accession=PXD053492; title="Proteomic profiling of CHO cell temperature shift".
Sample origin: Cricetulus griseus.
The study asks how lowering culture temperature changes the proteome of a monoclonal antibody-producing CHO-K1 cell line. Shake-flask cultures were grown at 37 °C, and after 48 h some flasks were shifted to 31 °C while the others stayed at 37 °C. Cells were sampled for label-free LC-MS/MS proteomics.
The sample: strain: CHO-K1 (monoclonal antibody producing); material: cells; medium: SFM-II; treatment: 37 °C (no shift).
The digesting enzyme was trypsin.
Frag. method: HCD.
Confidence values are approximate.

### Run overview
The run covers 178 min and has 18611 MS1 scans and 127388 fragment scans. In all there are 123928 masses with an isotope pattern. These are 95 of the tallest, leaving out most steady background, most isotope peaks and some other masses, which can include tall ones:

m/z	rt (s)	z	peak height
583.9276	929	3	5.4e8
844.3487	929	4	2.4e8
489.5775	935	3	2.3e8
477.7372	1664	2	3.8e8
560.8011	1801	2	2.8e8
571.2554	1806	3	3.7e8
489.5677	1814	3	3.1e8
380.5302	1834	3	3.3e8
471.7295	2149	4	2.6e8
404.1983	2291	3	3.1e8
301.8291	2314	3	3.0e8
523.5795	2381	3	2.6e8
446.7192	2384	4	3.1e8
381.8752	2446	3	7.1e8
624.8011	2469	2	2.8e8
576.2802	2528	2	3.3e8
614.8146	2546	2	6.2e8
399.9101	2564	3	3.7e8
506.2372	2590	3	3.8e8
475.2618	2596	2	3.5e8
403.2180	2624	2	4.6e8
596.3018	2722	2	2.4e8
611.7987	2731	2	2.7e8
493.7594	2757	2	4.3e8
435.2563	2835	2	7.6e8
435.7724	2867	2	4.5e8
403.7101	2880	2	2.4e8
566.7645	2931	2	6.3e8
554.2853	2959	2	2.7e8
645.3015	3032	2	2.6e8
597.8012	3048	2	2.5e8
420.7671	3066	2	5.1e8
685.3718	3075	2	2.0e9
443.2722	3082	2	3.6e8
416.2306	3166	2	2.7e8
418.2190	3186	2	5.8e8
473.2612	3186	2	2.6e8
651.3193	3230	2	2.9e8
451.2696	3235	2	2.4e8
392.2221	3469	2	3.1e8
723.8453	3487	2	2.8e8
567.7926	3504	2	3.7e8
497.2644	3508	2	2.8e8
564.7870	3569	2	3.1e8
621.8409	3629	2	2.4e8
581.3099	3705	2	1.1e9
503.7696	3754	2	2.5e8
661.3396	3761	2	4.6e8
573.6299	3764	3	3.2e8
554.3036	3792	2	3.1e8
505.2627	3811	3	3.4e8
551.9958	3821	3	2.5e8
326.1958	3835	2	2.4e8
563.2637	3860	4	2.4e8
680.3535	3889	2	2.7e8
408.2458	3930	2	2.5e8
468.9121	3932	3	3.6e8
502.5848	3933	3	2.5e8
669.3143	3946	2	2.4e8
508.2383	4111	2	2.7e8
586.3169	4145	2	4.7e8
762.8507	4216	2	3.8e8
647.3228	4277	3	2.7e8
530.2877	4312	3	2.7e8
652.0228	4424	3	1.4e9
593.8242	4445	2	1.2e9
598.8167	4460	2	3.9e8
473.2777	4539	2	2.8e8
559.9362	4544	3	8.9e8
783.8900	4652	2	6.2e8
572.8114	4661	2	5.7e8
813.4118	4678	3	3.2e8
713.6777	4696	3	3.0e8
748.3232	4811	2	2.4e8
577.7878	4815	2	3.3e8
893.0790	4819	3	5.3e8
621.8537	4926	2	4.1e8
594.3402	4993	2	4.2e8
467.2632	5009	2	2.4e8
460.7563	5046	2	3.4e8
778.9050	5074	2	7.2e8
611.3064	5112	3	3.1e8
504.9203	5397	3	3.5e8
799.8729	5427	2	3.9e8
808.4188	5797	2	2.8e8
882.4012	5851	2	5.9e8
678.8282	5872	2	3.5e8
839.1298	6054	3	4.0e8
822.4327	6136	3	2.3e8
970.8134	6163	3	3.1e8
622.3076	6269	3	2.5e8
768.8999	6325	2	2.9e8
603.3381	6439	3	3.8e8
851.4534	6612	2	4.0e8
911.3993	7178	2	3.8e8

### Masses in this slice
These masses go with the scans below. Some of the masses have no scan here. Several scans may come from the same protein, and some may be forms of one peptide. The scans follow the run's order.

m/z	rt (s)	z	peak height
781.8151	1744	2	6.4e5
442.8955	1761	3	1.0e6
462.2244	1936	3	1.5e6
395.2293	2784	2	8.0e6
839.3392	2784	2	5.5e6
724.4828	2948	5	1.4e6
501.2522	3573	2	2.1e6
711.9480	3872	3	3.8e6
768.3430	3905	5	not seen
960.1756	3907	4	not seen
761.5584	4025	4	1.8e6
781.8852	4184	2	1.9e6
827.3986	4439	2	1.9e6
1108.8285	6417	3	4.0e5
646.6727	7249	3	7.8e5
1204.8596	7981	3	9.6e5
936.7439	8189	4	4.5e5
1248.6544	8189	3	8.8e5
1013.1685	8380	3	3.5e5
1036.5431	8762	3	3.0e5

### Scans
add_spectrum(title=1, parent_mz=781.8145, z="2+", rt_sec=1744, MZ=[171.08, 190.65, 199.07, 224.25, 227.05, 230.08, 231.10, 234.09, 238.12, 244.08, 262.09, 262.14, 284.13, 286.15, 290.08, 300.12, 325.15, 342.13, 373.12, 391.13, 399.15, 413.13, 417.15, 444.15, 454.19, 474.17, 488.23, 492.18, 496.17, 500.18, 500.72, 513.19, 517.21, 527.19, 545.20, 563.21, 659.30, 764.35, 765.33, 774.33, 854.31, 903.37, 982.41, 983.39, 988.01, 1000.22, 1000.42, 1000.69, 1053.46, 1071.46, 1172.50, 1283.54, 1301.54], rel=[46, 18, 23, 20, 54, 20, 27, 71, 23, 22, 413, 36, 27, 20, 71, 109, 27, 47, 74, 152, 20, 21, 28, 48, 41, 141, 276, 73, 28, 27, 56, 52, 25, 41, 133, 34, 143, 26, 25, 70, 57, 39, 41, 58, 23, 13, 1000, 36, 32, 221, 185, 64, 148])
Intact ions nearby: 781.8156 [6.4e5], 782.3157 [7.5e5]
Interpreted peaks:
y2 +DK	262.14
y4 +PE	488.23
y6 +GN	659.30
y7 +D	774.33
y8 +E	903.37
y9 +P	1000.42
y9^2+	500.72
y10 +A	1071.46
y11 +T	1172.50
y12 +E	1301.54
b2 +TC[Carbamidomethyl]	262.09
b3 +E	391.13
b4 +T	492.18
b5 +A	563.21
y9-H2O	982.41
y9-NH3	983.39
y12-H2O	1283.54
b2-H2O	244.08
b3-H2O	373.12
b4-H2O	474.17
b5-H2O	545.20
a2	234.09
internal ET	231.10
internal C[Carbamidomethyl]E	290.08
internal PED	342.13
internal PEDG	399.15
internal PEDGN	513.19
Leading candidate: TC[Carbamidomethyl]ETAPEDGNPEDK
Conf.: 0.99
Protein: A-kinase anchor protein 8 (H671_5g15142, A0A061HZM1)

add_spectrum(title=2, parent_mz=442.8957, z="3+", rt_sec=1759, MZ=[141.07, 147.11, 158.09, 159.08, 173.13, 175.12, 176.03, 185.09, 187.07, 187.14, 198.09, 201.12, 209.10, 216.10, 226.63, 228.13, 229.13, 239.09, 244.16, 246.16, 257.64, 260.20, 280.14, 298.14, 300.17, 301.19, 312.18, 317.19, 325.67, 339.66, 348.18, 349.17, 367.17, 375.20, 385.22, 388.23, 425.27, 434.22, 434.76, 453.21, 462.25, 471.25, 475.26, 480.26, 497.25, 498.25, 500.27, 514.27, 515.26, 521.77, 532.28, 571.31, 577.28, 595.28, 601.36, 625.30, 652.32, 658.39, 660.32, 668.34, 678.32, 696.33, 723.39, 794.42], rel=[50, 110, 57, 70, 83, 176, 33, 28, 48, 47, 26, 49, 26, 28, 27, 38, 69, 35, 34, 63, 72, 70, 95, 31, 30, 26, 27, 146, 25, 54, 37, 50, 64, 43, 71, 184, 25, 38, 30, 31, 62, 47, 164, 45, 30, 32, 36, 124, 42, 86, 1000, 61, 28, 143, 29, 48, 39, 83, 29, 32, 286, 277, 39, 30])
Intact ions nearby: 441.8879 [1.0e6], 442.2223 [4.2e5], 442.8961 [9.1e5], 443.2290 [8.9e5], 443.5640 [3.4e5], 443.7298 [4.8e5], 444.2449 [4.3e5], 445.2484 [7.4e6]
Interpreted peaks:
y1 +R	175.12
y2 +A	246.16
y3 +A	317.19
y4 +A	388.23
y5 +S	475.26
y6 +G	532.28
b3 +AAH	280.14
b4 +S	367.17
b5 +I	480.26
b6 +D	595.28
b6^2+	298.14
b7 +T	696.33
y1-NH3	158.09
y2-NH3	229.13
y3-NH3	300.17
y6-H2O	514.27
y6-NH3	515.26
y6-H2O^2+	257.64
b5-H2O	462.25
b6-H2O	577.28
b7-H2O	678.32
b7-H2O^2+	339.66
internal SA-H2O	141.07
internal SA	159.08
internal SI-CO	173.13
internal GSA-H2O	198.09
internal SI	201.12
internal AH	209.10
internal GSA	216.10
internal HSID	453.21
Leading candidate: AAHSIDTVGSAAAR
Conf.: 0.99
Protein: Acyl-CoA dehydrogenase family member 11 (Acad11, G3GZH2)

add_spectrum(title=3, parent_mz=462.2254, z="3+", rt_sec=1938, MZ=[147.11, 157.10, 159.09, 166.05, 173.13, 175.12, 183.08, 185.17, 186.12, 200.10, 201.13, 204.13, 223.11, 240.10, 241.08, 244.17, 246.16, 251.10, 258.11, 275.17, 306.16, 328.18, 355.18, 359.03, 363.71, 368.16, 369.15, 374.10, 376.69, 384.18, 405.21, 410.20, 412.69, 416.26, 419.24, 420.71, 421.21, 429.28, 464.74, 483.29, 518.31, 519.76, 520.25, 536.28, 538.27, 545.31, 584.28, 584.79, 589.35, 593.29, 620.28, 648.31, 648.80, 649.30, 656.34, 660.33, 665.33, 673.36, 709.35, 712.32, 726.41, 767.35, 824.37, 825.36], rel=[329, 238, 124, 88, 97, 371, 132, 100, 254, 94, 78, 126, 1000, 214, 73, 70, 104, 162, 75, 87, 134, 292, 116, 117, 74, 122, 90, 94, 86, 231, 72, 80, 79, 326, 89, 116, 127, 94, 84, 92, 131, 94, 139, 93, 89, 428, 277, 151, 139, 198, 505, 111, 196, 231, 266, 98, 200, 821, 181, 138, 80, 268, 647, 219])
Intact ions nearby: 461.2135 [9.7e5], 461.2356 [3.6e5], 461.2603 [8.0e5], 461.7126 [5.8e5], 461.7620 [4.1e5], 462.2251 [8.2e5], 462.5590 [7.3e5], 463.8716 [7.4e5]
Interpreted peaks:
y1 +R	175.12
y3 +ML	419.24
y4 +V	518.31
y5 +A	589.35
y6 +H	726.41
y6^2+	363.71
y8^2+ +SD	464.74
y10^2+ +EQ	593.29
b2 +AQ	200.10
y9-H2O^2+	519.76
y9-NH3^2+	520.25
y10-H2O^2+	584.28
y11-H2O^2+	648.31
y11-NH3^2+	648.80
b2-NH3	183.08
y11-NH3^2+ isotope	649.30
Leading candidate: AQEQSDHAVMLR
Conf.: 0.99
Protein: GRIP and coiled-coil domain-containing protein 1 (Gcc1, G3GZ80)

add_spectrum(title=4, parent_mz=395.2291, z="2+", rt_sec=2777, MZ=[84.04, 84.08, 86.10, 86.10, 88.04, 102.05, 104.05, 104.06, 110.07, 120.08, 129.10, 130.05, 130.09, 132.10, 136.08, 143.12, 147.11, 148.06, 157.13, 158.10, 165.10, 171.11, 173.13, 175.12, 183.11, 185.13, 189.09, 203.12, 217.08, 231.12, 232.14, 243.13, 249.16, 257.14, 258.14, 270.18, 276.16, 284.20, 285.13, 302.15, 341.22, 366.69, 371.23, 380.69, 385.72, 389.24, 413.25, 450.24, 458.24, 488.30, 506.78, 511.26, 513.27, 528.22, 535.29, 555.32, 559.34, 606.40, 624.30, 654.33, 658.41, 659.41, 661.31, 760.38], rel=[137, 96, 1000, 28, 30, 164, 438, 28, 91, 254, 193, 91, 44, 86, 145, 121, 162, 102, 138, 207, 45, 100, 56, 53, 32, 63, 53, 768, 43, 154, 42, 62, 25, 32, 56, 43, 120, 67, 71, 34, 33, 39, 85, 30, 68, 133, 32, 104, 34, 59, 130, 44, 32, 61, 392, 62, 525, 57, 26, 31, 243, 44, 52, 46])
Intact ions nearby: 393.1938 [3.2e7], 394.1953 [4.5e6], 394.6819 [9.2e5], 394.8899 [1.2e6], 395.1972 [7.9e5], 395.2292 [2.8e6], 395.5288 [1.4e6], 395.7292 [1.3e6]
Interpreted peaks:
y1 +K	147.11
y2 +E	276.16
y3 +L	389.24
y4 +V	488.30
y5 +A	559.34
y6 +V	658.41
b2 +MV	231.12
b3 +A	302.15
y1-H2O	129.10
y1-NH3	130.09
y2-H2O	258.14
y3-H2O	371.23
a2	203.12
internal VA-CO	143.12
internal VA	171.11
internal LE	243.13
internal VAV	270.18
internal AVL	284.20
imm. E-H2O	84.04
imm. K-NH3	84.08
imm. L/I	86.10
imm. E	102.05
imm. M	104.05
Leading candidate: MVAVLEK
Conf.: 0.99
Protein: Progranulin (Grn, A0A8C2QF35)

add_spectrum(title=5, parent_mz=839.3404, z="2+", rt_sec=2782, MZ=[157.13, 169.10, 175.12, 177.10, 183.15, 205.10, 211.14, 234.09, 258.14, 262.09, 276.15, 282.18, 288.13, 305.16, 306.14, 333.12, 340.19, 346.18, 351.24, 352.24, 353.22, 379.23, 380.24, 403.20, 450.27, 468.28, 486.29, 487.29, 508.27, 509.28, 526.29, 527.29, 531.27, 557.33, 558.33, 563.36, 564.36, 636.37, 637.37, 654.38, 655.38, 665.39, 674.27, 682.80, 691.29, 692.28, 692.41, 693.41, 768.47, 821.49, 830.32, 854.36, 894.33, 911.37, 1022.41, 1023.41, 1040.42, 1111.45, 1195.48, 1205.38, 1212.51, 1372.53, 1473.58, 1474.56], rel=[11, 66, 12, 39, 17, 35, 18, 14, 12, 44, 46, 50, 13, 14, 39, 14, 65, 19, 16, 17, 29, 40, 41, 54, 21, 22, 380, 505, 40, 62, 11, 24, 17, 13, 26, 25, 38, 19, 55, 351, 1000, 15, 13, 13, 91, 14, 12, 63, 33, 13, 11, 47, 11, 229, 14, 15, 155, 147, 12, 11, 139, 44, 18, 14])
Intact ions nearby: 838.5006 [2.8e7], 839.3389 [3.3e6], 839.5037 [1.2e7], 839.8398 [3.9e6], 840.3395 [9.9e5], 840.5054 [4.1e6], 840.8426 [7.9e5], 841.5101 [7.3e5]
Interpreted peaks:
y1 +R	175.12
y3 +GN	346.18
y4 +G	403.20
y5 +Q	531.27
y6 +C[Carbamidomethyl]	691.29
y7 +Y	854.36
y8 +G	911.37
y9 +E	1040.42
y10 +A	1111.45
y11 +T	1212.51
y12 +C[Carbamidomethyl]	1372.53
y13 +T	1473.58
b2 +GF	205.10
b3 +T	306.14
y6-NH3	674.27
y9-H2O	1022.41
y11-NH3	1195.48
b3-H2O	288.13
a2	177.10
precursor-H2O^2+	830.32
internal C[Carbamidomethyl]TA	333.12
y9-H2O isotope	1023.41
Leading candidate: GFTC[Carbamidomethyl]TAEGYC[Carbamidomethyl]QGGNR
Conf.: 0.99
Protein: Progranulin (Grn, A0A8C2QF35)

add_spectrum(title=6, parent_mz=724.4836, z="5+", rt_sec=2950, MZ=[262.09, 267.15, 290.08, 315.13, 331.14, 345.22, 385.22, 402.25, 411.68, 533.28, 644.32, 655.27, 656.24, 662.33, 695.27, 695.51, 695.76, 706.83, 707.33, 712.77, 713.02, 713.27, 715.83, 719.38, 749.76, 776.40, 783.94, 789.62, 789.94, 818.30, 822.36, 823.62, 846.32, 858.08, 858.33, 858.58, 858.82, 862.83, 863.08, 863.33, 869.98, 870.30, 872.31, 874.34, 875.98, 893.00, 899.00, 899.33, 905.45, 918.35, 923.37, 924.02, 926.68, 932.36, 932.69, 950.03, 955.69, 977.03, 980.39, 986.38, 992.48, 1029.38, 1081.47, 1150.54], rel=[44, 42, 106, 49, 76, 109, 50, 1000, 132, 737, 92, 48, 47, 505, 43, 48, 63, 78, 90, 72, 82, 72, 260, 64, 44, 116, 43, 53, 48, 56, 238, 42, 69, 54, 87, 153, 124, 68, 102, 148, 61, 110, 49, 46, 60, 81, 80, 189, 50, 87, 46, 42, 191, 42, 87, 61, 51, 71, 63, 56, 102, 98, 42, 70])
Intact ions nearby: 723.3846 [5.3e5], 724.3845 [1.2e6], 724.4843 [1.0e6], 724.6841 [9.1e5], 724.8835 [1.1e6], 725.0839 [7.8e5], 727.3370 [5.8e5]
Interpreted peaks:
y3 +GLR	345.22
y4 +G	402.25
y5 +M	533.28
y5^2+	267.15
y6 +E	662.33
y7 +C[Carbamidomethyl]	822.36
y7^2+	411.68
y10 +TGT	1081.47
b3 +AVC[Carbamidomethyl]	331.14
b7	872.31
b14^2+	863.33
b20^3+	846.32
b22^3+ +TG	899.00
b23^3+ +T	932.69
y4-NH3	385.22
y6-H2O	644.32
internal TC[Carbamidomethyl]	262.09
internal C[Carbamidomethyl]E	290.08
b22^3+ isotope	899.33
Leading candidate: AVC[Carbamidomethyl]C[Carbamidomethyl]EDHIHC[Carbamidomethyl]C[Carbamidomethyl]PEGFHC[Carbamidomethyl]HTETGTC[Carbamidomethyl]EMGGLR as its M+1 isotope
Conf.: 0.90
Protein: Progranulin (Grn, A0A8C2QF35)

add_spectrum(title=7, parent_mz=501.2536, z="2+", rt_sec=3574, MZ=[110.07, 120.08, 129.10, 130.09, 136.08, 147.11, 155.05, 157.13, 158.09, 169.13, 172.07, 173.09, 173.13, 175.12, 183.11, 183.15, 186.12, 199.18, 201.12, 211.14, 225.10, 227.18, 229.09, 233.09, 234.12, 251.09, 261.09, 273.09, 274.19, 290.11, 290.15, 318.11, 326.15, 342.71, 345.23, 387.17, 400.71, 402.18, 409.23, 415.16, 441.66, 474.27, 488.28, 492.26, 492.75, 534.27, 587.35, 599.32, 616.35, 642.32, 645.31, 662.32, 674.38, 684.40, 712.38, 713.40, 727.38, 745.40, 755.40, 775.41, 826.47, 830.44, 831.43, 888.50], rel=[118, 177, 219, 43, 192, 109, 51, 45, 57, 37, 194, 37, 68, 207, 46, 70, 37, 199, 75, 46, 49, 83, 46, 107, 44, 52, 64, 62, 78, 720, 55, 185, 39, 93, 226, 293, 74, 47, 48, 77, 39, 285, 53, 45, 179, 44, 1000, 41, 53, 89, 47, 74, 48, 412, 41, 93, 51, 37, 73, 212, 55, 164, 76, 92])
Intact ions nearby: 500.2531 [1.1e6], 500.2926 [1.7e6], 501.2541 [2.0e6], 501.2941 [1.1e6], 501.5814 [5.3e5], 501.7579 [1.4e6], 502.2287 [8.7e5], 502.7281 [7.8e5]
Interpreted peaks:
y1 +R	175.12
y4 +EAL	488.28
y5 +V	587.35
y7 +EN	830.44
b2 +GN	172.07
b4 +EN	415.16
y1-NH3	158.09
b2-NH3	155.05
a4	387.17
precursor-NH3^2+	492.75
Leading candidate: GNENVEALR
Conf.: 0.95
Protein: ATP-binding cassette sub-family A member 5 (I79_006548, G3H850)

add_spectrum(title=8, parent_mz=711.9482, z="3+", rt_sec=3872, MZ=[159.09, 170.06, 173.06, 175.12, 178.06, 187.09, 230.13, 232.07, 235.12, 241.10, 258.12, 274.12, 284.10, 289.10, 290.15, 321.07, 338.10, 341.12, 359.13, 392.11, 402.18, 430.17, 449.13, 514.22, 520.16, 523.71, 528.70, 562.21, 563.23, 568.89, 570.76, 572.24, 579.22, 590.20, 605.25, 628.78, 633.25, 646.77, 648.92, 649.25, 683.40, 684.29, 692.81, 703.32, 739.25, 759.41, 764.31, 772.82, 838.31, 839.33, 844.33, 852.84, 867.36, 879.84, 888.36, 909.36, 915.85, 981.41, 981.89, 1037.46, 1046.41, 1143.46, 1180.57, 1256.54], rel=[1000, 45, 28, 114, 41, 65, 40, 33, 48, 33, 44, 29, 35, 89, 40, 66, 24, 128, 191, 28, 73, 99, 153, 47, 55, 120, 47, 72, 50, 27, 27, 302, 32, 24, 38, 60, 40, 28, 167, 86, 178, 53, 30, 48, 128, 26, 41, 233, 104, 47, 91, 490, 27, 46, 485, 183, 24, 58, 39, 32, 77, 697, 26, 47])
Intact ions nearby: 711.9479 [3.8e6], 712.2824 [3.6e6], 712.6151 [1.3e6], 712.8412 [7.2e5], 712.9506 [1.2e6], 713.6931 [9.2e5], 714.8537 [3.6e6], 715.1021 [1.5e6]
Interpreted peaks:
y1 +R	175.12
y2 +D	290.15
y4 +C[Carbamidomethyl]E	579.22
y5 +C[Carbamidomethyl]	739.25
y6 +V	838.31
y7 +A	909.36
y8 +H	1046.41
y8^2+	523.71
y9 +P	1143.46
y9^2+	572.24
y10 +L	1256.54
y10^2+	628.78
y11^2+ +Q	692.81
y12^2+ +C[Carbamidomethyl]	772.82
y13^2+ +C[Carbamidomethyl]	852.84
y14^2+ +A	888.36
y15^2+ +W	981.41
b2 +GD	173.06
b3 +W	359.13
b4 +A	430.17
b5 +C[Carbamidomethyl]	590.20
y9-H2O^2+	563.23
y11-NH3^2+	684.29
y12-NH3^2+	764.31
y13-NH3^2+	844.33
y14-NH3^2+	879.84
b3-H2O	341.12
a5	562.21
internal WA-CO	230.13
internal AC[Carbamidomethyl]	232.07
internal PH	235.12
internal WA	258.12
internal C[Carbamidomethyl]Q	289.10
internal C[Carbamidomethyl]C[Carbamidomethyl]	321.07
internal AC[Carbamidomethyl]C[Carbamidomethyl]	392.11
internal C[Carbamidomethyl]QL	402.18
internal C[Carbamidomethyl]C[Carbamidomethyl]Q	449.13
internal AC[Carbamidomethyl]C[Carbamidomethyl]Q	520.16
imm. W	159.09
Leading candidate: GDWAC[Carbamidomethyl]C[Carbamidomethyl]QLPHAVC[Carbamidomethyl]C[Carbamidomethyl]EDR
Conf.: 0.99
Protein: Progranulin (Grn, A0A8C2QF35)

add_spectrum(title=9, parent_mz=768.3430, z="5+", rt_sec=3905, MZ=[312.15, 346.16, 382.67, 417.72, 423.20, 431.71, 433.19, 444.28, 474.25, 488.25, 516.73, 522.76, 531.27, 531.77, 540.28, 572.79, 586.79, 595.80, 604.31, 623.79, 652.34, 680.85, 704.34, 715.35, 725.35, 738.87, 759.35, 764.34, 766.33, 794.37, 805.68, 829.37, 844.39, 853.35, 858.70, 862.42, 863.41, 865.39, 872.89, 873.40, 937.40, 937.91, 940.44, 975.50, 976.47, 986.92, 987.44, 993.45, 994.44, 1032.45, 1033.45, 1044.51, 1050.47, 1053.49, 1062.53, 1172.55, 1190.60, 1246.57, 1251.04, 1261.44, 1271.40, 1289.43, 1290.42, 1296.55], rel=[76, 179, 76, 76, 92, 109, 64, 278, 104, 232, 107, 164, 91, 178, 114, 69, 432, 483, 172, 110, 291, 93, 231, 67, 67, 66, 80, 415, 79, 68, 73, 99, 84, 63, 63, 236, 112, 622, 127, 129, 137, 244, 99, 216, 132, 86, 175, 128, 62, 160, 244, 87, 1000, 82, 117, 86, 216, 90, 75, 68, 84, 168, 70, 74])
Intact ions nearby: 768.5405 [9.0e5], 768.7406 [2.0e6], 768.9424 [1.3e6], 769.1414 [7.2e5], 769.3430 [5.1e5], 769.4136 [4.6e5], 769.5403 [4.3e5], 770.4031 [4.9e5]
Interpreted peaks:
y4	444.28
y5 +C[Carbamidomethyl]	604.31
y6 +C[Carbamidomethyl]	764.34
y6^2+	382.67
y7 +T	865.39
y7^2+	433.19
y8 +Q	993.45
y9 +G	1050.47
y11 +PV	1246.57
y11^2+	623.79
b6	715.35
b7 +F	862.42
b7^2+	431.71
b8 +L	975.50
b8^2+	488.25
b9 +S	1062.53
b9^2+	531.77
b10 +Q	1190.60
b10^2+	595.80
b11^2+ +I	652.34
b12^2+ +G	680.85
b22^2+	1296.55
y9-H2O	1032.45
y9-NH3	1033.45
y9-H2O^2+	516.73
b9-H2O	1044.51
b9-H2O^2+	522.76
b10-H2O^2+	586.79
Leading candidate: IHPHETFLSQIGDNNC[Carbamidomethyl]DQHTSC[Carbamidomethyl]PVGQTC[Carbamidomethyl]C[Carbamidomethyl]PSLK
Conf.: 0.90
Protein: Progranulin (Grn, A0A8C2QF35)

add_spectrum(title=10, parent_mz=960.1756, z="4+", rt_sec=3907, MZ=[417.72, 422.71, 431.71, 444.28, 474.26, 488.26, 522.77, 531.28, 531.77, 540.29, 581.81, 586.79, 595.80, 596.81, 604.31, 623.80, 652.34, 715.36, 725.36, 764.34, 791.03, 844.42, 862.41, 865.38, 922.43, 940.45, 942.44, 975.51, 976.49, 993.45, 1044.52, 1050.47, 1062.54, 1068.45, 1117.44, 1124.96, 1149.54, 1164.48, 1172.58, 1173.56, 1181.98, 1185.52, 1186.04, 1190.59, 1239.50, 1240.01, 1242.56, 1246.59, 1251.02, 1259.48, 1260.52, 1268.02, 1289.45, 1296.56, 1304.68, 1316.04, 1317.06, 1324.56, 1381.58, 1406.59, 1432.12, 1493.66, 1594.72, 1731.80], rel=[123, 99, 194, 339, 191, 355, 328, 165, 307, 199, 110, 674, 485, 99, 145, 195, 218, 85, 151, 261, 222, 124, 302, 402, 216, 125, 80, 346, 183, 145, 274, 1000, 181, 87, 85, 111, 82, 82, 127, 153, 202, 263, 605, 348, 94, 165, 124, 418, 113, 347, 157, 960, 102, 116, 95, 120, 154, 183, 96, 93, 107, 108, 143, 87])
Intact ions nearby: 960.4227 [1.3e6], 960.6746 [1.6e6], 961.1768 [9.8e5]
Same neutral mass as scan 9, at another charge and at about the same time. The peaks in common include scan 9's y4, y5, y6, y7, y8, y9, y11 and y11^2+.
Interpreted peaks:
y4	444.28
y5 +C[Carbamidomethyl]	604.31
y6 +C[Carbamidomethyl]	764.34
y7 +T	865.38
y8 +Q	993.45
y9 +G	1050.47
y10 +V	1149.54
y11 +P	1246.59
y11^2+	623.80
y13 +SC[Carbamidomethyl]	1493.66
y14 +T	1594.72
y19^2+	1124.96
y20^2+ +N	1181.98
y21^2+ +D	1239.50
y22^2+ +G	1268.02
y23^2+ +I	1324.56
y25^2+ +SQ	1432.12
b6	715.36
b7 +F	862.41
b7^2+	431.71
b8 +L	975.51
b8^2+	488.26
b9 +S	1062.54
b9^2+	531.77
b10 +Q	1190.59
b10^2+	595.80
b11^2+ +I	652.34
b22^2+	1296.56
b30^3+	1164.48
y22-NH3^2+	1259.48
y23-NH3^2+	1316.04
b7-H2O	844.42
b7-H2O^2+	422.71
b9-H2O	1044.52
b9-H2O^2+	522.77
b10-H2O	1172.58
b10-NH3	1173.56
b10-H2O^2+	586.79
internal PHETFL	725.36
y21^2+ isotope	1240.01
Leading candidate: IHPHETFLSQIGDNNC[Carbamidomethyl]DQHTSC[Carbamidomethyl]PVGQTC[Carbamidomethyl]C[Carbamidomethyl]PSLK
Conf.: 0.99
Protein: Progranulin (Grn, A0A8C2QF35)

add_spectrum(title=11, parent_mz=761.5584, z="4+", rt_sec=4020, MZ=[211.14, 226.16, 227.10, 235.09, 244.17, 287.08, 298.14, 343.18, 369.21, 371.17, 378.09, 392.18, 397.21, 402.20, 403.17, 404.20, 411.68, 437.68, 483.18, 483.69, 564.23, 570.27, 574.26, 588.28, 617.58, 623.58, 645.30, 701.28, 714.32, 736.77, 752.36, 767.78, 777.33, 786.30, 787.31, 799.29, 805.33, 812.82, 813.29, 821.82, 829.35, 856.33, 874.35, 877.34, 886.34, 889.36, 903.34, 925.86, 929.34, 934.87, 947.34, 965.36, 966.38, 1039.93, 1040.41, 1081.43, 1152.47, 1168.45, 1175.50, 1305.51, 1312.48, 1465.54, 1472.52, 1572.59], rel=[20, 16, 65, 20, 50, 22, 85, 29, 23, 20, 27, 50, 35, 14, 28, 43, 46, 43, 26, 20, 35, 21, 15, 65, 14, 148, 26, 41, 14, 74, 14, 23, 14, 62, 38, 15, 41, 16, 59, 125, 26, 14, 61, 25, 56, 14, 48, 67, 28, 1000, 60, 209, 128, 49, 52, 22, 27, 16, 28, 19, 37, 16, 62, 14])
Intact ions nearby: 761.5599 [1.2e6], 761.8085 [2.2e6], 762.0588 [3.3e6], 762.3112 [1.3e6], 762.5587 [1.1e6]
Interpreted peaks:
y2 +PK	244.17
y3 +C[Carbamidomethyl]	404.20
y4 +C[Carbamidomethyl]	564.23
y5 +H	701.28
y6 +Q	829.35
y8 +DH	1081.43
y9 +A	1152.47
y10 +C[Carbamidomethyl]	1312.48
y11 +C[Carbamidomethyl]	1472.52
y11^2+	736.77
y12^2+ +V	786.30
y13^2+ +A	821.82
y14^2+ +E	886.34
y15^2+ +P	934.87
y15^3+	623.58
y17^2+ +PI	1039.93
b5	402.20
b6 +W	588.28
b7 +G	645.30
b8 +C[Carbamidomethyl]	805.33
b9 +C[Carbamidomethyl]	965.36
b11 +PI	1175.50
b25^3+	966.38
y2-H2O	226.16
y13-H2O^2+	812.82
y14-H2O^2+	877.34
y15-H2O^2+	925.86
b6-H2O	570.27
b8-H2O	787.31
b9-H2O	947.34
internal PI	211.14
internal PE	227.10
internal PEA	298.14
internal C[Carbamidomethyl]PI	371.17
internal GC[Carbamidomethyl]C[Carbamidomethyl]	378.09
internal PEAV	397.21
Leading candidate: LSSGGWGC[Carbamidomethyl]C[Carbamidomethyl]PIPEAVC[Carbamidomethyl]C[Carbamidomethyl]ADHQHC[Carbamidomethyl]C[Carbamidomethyl]PK
Conf.: 0.99
Protein: Progranulin (Grn, A0A8C2QF35)

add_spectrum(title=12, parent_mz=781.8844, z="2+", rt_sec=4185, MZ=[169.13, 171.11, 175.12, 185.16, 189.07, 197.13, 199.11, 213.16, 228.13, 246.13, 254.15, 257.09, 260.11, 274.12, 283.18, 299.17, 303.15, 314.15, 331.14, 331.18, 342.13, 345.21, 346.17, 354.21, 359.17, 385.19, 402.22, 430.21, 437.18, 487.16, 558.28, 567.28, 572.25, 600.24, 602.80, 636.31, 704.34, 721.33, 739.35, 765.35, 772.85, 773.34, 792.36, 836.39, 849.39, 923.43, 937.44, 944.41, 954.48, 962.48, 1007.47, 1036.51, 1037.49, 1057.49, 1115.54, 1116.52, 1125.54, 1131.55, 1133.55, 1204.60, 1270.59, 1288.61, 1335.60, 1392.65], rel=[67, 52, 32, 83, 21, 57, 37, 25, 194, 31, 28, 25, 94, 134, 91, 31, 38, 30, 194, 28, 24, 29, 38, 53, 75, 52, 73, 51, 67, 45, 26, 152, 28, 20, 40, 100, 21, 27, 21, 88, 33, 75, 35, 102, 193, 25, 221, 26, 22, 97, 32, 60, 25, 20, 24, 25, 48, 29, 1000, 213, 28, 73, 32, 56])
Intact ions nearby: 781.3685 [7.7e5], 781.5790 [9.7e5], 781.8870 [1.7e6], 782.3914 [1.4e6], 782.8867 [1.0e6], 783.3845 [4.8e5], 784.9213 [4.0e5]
Interpreted peaks:
y1 +R	175.12
y5	636.31
y6 +E	765.35
y7 +A	836.39
y8 +T	937.44
y9 +V	1036.51
y10 +P	1133.55
y10^2+	567.28
y11 +A	1204.60
y11^2+	602.80
y13 +GM	1392.65
b2 +VA	171.11
b3 +G	228.13
b4 +M	359.17
b5 +A	430.21
b12	1131.55
y10-H2O	1115.54
y10-NH3	1116.52
y10-H2O^2+	558.28
a4	331.18
a5	402.22
internal PV-CO	169.13
internal GM	189.07
internal PV	197.13
internal AGM	260.11
internal AGMA	331.14
Leading candidate: VAGMAPVTAEGFQER
Conf.: 0.99
Protein: Cytoplasmic 60S subunit biogenesis factor ZNF622 (H671_2g5611, A0A061IK39)
Apparently also in the isolation window: LC[Carbamidomethyl]YYIGATDDAATK [z=2] - b2 274.12, b3 437.18, y7 721.33, y9 849.39, y10 962.48, y11 1125.54

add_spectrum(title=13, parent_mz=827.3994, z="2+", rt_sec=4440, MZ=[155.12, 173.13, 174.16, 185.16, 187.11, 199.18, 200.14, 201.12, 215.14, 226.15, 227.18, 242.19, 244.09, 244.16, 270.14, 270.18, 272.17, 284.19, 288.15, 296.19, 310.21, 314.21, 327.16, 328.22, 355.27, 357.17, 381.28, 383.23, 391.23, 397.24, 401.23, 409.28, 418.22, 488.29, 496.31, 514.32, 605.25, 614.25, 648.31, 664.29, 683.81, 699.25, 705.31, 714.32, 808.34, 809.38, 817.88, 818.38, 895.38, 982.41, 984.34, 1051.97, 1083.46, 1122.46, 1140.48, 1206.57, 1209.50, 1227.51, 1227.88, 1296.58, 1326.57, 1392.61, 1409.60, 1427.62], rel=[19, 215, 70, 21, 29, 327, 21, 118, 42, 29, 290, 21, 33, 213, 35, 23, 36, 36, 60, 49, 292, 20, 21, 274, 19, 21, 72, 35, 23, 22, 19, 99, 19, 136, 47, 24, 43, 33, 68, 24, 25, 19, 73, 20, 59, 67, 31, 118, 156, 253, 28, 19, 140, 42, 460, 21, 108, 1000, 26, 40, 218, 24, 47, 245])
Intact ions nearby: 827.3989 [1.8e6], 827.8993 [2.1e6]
Interpreted peaks:
y2 +PK	244.16
y3 +F	391.23
y4 +P	488.29
y5 +C[Carbamidomethyl]	648.31
y6 +C[Carbamidomethyl]	808.34
y7 +S	895.38
y8 +S	982.41
y9 +T	1083.46
y10 +G	1140.48
y11 +S	1227.51
y11^2+	614.25
y12 +V	1326.57
y13 +T	1427.62
y13^2+	714.32
b2 +LL	227.18
b3 +T	328.22
b5 +VS	514.32
y2-H2O	226.15
y10-H2O	1122.46
y11-H2O	1209.50
y11-H2O^2+	605.25
y13-H2O	1409.60
y13-H2O^2+	705.31
b3-H2O	310.21
b4-H2O	409.28
b5-H2O	496.31
b13-H2O	1392.61
a2	199.18
precursor-H2O^2+	818.38
internal TV-CO	173.13
internal VS	187.11
internal TV	201.12
internal LT	215.14
internal TVS-H2O	270.14
internal TVS	288.15
internal LTV-H2O	296.19
internal LTV	314.21
Leading candidate: LLTVSGTSSC[Carbamidomethyl]C[Carbamidomethyl]PFPK
Conf.: 0.99
Protein: Progranulin (Grn, A0A8C2QF35)

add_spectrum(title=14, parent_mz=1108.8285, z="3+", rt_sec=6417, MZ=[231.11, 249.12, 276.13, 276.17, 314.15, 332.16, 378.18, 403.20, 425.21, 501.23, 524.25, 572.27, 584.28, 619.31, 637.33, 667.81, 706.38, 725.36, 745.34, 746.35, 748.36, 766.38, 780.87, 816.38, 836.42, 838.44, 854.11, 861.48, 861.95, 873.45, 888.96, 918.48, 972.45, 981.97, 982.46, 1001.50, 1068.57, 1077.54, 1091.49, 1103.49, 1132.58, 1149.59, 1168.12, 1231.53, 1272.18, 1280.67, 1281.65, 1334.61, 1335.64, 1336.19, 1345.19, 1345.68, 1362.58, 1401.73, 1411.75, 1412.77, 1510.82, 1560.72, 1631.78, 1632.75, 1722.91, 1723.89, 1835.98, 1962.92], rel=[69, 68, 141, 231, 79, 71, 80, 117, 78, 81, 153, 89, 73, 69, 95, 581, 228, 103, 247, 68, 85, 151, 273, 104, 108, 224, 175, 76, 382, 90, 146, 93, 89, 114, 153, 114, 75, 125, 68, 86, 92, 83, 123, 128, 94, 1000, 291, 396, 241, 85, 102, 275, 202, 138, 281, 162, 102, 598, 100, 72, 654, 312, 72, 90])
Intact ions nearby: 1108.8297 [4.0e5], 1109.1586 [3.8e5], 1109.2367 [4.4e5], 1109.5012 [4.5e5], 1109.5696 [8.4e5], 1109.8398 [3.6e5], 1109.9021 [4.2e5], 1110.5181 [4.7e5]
Interpreted peaks:
y8	861.48
y10 +TD	1077.54
y12 +PC[Carbamidomethyl]	1334.61
y12^2+	667.81
y14 +PE	1560.72
y14^2+	780.87
y15 +A	1631.78
y15^2+	816.38
y18 +PSF	1962.92
y18^2+	981.97
b6	501.23
b7 +A	572.27
b12	972.45
b13 +M	1103.49
b14 +Q	1231.53
b15 +M	1362.58
internal PSF-H2O	314.15
internal PSF	332.16
internal PSFA	403.20
y18^2+ isotope	982.46
Leading candidate: ASDGGLAAGNSAMQMPSFAPEPC[Carbamidomethyl]TDNSDTLIAK
Conf.: 0.90
Protein: A-kinase anchor protein 8 (H671_5g15142, A0A061HZM1)

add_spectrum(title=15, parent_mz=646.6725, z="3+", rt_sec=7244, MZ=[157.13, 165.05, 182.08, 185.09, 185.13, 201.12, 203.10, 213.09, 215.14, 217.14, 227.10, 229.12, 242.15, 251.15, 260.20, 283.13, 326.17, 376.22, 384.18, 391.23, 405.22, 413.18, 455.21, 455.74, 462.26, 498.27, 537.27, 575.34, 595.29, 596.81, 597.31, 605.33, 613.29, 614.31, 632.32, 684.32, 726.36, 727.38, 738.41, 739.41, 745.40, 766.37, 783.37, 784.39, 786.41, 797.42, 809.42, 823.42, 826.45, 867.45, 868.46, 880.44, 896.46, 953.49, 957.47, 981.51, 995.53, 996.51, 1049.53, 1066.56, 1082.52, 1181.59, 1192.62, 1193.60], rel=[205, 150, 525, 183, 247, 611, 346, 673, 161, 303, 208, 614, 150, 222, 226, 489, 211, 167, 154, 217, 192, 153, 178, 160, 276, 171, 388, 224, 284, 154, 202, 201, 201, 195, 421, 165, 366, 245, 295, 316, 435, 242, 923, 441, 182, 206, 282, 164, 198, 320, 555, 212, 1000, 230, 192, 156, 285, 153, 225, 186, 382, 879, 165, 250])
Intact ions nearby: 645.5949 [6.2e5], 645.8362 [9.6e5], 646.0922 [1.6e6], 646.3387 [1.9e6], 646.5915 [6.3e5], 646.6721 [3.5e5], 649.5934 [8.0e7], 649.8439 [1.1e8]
Interpreted peaks:
y2 +LK	260.20
y4 +SD	462.26
y5 +L	575.34
y6 +Y	738.41
y7 +E	867.45
y10 +PDI	1192.62
y10^2+	596.81
b2 +IH	251.15
b5 +SFF	632.32
b6 +I	745.40
b8 +PD	957.47
b5-H2O	614.31
b6-H2O	727.38
b10-H2O	1181.59
internal IPD	326.17
y6 isotope	739.41
y7 isotope	868.46
Leading candidate: IHSFFIPDIEYLSDLK as its M+1 isotope
Conf.: 0.99
Protein: Cytoplasmic 60S subunit biogenesis factor ZNF622 (H671_2g5611, A0A061IK39)

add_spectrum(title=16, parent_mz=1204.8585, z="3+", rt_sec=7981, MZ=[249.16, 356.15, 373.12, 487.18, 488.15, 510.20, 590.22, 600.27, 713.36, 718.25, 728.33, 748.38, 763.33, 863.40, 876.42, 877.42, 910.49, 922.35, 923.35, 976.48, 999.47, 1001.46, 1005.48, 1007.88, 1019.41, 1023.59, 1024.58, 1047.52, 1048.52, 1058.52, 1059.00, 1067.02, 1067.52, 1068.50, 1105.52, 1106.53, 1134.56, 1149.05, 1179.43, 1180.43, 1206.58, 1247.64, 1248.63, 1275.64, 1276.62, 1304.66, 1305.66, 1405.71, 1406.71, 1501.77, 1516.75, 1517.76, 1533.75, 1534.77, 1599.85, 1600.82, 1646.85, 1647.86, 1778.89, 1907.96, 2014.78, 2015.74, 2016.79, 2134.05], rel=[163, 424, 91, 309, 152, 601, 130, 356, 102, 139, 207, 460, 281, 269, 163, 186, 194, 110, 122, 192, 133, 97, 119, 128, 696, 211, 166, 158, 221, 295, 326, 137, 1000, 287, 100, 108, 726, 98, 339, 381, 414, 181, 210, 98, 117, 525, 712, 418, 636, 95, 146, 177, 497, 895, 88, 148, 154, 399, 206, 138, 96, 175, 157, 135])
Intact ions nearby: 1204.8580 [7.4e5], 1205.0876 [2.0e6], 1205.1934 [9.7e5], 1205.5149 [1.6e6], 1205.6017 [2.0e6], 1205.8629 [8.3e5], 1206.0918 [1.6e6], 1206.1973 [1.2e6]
Interpreted peaks:
y7	922.35
y8 +P	1019.41
y8^2+	510.20
y9 +C[Carbamidomethyl]	1179.43
y9^2+	590.22
b9	910.49
b15	1599.85
y7 isotope	923.35
y9 isotope	1180.43
Leading candidate: APLSLLDAEIFQSDVPC[Carbamidomethyl]DDFTVC[Carbamidomethyl]PPDNTC[Carbamidomethyl]C[Carbamidomethyl]R
Conf.: 0.60
Protein: Progranulin (Grn, A0A8C2QF35), if the peptide is right
Apparently also in the isolation window: IYPEEMIQTGISAIDGMNSIAR [z=2] - y7 748.38, b6 763.33, y8 863.40, b7 876.42, y9 976.48, y10 1047.52, b9 1105.52, y11 1134.56, y12 1247.64, y13 1304.66, y14 1405.71, y16 1646.85

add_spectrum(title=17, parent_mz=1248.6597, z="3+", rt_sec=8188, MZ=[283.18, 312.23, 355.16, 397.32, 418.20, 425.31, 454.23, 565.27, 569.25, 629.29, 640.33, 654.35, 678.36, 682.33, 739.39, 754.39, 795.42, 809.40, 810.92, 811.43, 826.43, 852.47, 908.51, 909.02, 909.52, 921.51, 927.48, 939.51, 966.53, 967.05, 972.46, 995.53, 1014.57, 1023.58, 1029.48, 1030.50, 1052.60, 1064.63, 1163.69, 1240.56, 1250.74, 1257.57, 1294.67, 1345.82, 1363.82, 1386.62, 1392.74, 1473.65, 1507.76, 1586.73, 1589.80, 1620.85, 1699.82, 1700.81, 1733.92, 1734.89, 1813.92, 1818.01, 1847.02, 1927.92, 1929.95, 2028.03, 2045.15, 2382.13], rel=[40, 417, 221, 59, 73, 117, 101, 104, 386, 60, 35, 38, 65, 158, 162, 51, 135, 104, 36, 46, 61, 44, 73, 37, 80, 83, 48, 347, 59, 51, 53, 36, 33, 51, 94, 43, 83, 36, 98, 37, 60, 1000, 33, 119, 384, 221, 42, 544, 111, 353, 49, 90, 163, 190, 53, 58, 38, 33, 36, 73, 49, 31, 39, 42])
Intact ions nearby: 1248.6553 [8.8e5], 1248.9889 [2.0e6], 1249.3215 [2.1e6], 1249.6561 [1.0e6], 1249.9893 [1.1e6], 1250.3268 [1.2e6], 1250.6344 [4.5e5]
Interpreted peaks:
y3 +NER	418.20
y4 +F	565.27
y5 +L	678.36
y6 +M	809.40
y7 +Y	972.46
y8 +G	1029.48
y10 +PM	1257.57
y10^2+	629.29
y11 +E	1386.62
y12 +S	1473.65
y13 +I	1586.73
y14 +I	1699.82
y16 +DI	1927.92
b3 +IVV	312.23
b4 +I	425.31
b10	1064.63
b11 +V	1163.69
b12 +S	1250.74
b13 +L	1363.82
b17^2+	909.02
b18^2+ +D	966.53
b19 +I	2045.15
b13-H2O	1345.82
b19-NH3^2+	1014.57
a4	397.32
internal PGK	283.18
internal PEQ	355.16
internal PEQV	454.23
internal PEQVD	569.25
internal PGKVEE	640.33
b17^2+ isotope	909.52
Leading candidate: IVVIPGKVEEVSLPEQVDIIISEPMGYMLFNER
Conf.: 0.99
Protein: Histone-arginine methyltransferase CARM1 (Carm1, A0A8C2MYC8)

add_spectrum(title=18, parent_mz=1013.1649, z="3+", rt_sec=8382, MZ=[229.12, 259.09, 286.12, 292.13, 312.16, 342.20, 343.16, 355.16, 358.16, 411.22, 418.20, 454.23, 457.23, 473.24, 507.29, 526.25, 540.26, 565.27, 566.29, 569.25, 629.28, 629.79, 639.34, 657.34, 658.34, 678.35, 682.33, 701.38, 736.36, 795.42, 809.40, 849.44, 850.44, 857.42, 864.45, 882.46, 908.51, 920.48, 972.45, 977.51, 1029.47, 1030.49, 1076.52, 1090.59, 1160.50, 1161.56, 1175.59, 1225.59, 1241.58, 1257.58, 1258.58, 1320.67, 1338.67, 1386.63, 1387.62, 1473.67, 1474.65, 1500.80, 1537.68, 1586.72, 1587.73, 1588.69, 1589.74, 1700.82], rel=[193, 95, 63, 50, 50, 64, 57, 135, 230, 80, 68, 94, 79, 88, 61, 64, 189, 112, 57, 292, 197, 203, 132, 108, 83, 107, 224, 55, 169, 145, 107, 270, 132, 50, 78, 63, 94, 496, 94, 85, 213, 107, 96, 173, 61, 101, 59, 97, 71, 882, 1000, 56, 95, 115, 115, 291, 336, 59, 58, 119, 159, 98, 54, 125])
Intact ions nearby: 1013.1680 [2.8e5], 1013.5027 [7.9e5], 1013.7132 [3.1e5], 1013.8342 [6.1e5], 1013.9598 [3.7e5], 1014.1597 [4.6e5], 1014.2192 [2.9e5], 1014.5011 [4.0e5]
Compared with scan 17, the neutral mass is about 706.48 Da lighter. Recurring here: scan 17's y6, y7, y8, y10, y10^2+, y11, y12 and y13. Shifted by that mass: scan 17's b13 to 657.34 (b6 here), b19 to 1338.67 (b12 here).
Interpreted peaks:
y3 +NER	418.20
y4 +F	565.27
y5 +L	678.35
y6 +M	809.40
y7 +Y	972.45
y8 +G	1029.47
y9 +M	1160.50
y10 +P	1257.58
y10^2+	629.28
y11 +E	1386.63
y12 +S	1473.67
y13 +I	1586.72
b2 +VE	229.12
b3 +E	358.16
b4 +V	457.23
b6 +SL	657.34
b11	1225.59
b12 +I	1338.67
b5-H2O	526.25
b6-H2O	639.34
b12-H2O	1320.67
internal PMG	286.12
internal DII	342.20
internal QVD	343.16
internal PEQ	355.16
internal PEQV	454.23
internal PEQVD	569.25
y10 isotope	1258.58
y11 isotope	1387.62
y13 isotope	1587.73
Leading candidate: VEEVSLPEQVDIIISEPMGYMLFNER
Conf.: 0.99
Protein: Histone-arginine methyltransferase CARM1 (Carm1, A0A8C2MYC8)

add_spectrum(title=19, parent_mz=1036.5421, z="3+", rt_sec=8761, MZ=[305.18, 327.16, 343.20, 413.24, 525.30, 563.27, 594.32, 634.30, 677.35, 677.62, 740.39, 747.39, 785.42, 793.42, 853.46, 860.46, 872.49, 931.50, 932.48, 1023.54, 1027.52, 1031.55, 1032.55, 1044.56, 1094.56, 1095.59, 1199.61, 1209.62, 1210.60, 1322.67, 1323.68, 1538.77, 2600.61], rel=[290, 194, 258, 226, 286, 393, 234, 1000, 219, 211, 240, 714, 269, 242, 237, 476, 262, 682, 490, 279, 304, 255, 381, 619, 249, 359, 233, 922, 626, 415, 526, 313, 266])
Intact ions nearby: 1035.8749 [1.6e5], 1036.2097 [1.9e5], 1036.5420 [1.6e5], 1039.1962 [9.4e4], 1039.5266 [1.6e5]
Interpreted peaks:
y3 +TGK	305.18
y5 +EE	563.27
y6 +A	634.30
y7 +I	747.39
y8 +L	860.46
y9 +A	931.50
y10 +Y	1094.56
y11 +D	1209.62
y12 +L	1322.67
y20^2+	1031.55
b9	1044.56
b9-NH3	1027.52
internal PAVSGL	525.30
y12 isotope	1323.68
Leading candidate: AEGLWNLFLPAVSGLSQLDYALIAEETGK as its M+2 isotope
Conf.: 0.85
Protein: Acyl-CoA dehydrogenase family member 11 (Acad11, G3GZH2)

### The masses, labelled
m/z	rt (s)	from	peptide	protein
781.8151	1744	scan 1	TC[Carbamidomethyl]ETAPEDGNPEDK	A-kinase anchor protein 8 (A0A061HZM1)
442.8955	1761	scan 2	AAHSIDTVGSAAAR	Acad11
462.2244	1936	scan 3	AQEQSDHAVMLR	Gcc1
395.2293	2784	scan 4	MVAVLEK	Grn
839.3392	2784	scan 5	GFTC[Carbamidomethyl]TAEGYC[Carbamidomethyl]QGGNR	Grn
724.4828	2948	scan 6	AVC[Carbamidomethyl]C[Carbamidomethyl]EDHIHC[Carbamidomethyl]C[Carbamidomethyl]PEGFHC[Carbamidomethyl]HTETGTC[Carbamidomethyl]EMGGLR as its M+1 isotope	Grn
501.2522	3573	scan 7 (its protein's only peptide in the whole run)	GNENVEALR	ATP-binding cassette sub-family A member 5 (G3H850) (rests on one peptide)
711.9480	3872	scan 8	GDWAC[Carbamidomethyl]C[Carbamidomethyl]QLPHAVC[Carbamidomethyl]C[Carbamidomethyl]EDR	Grn
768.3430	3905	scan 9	IHPHETFLSQIGDNNC[Carbamidomethyl]DQHTSC[Carbamidomethyl]PVGQTC[Carbamidomethyl]C[Carbamidomethyl]PSLK	Grn
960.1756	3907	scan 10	IHPHETFLSQIGDNNC[Carbamidomethyl]DQHTSC[Carbamidomethyl]PVGQTC[Carbamidomethyl]C[Carbamidomethyl]PSLK	Grn
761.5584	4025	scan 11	LSSGGWGC[Carbamidomethyl]C[Carbamidomethyl]PIPEAVC[Carbamidomethyl]C[Carbamidomethyl]ADHQHC[Carbamidomethyl]C[Carbamidomethyl]PK	Grn
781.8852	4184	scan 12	VAGMAPVTAEGFQER	Cytoplasmic 60S subunit biogenesis factor ZNF622 (A0A061IK39)
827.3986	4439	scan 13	LLTVSGTSSC[Carbamidomethyl]C[Carbamidomethyl]PFPK	Grn
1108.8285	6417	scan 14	ASDGGLAAGNSAMQMPSFAPEPC[Carbamidomethyl]TDNSDTLIAK	A-kinase anchor protein 8 (A0A061HZM1)
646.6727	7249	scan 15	IHSFFIPDIEYLSDLK as its M+1 isotope	Cytoplasmic 60S subunit biogenesis factor ZNF622 (A0A061IK39)
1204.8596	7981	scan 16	APLSLLDAEIFQSDVPC[Carbamidomethyl]DDFTVC[Carbamidomethyl]PPDNTC[Carbamidomethyl]C[Carbamidomethyl]R (uncertain)	Grn, if the peptide is right
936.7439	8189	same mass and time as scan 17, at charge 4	IVVIPGKVEEVSLPEQVDIIISEPMGYMLFNER	Carm1
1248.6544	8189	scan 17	IVVIPGKVEEVSLPEQVDIIISEPMGYMLFNER	Carm1
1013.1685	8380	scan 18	VEEVSLPEQVDIIISEPMGYMLFNER	Carm1
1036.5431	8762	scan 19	AEGLWNLFLPAVSGLSQLDYALIAEETGK as its M+2 isotope	Acad11

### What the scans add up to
- Scans 1 and 14: 2 peptides of A-kinase anchor protein 8 (H671_5g15142, A0A061HZM1). These scans cover residues 688-720 and 1271-1284 of its 1327 residues.
- Scans 2 and 19: 2 peptides of Acyl-CoA dehydrogenase family member 11 (Acad11, G3GZH2). These scans cover residues 429-457 and 690-703 of its 779 residues.
- Scans 4, 5, 6, 8, 9, 10, 11 and 13: 7 peptides of Progranulin (Grn, A0A8C2QF35). These scans cover residues 87-101, 326-355 and 395-492 of its 605 residues. Scan 16 may belong here too.
- Scans 12 and 15: 2 peptides of Cytoplasmic 60S subunit biogenesis factor ZNF622 (H671_2g5611, A0A061IK39). These scans cover residues 36-50 and 275-290 of its 519 residues.
- Scans 17 and 18: 2 peptides of Histone-arginine methyltransferase CARM1 (Carm1, A0A8C2MYC8). These scans cover residues 236-268 of its 651 residues.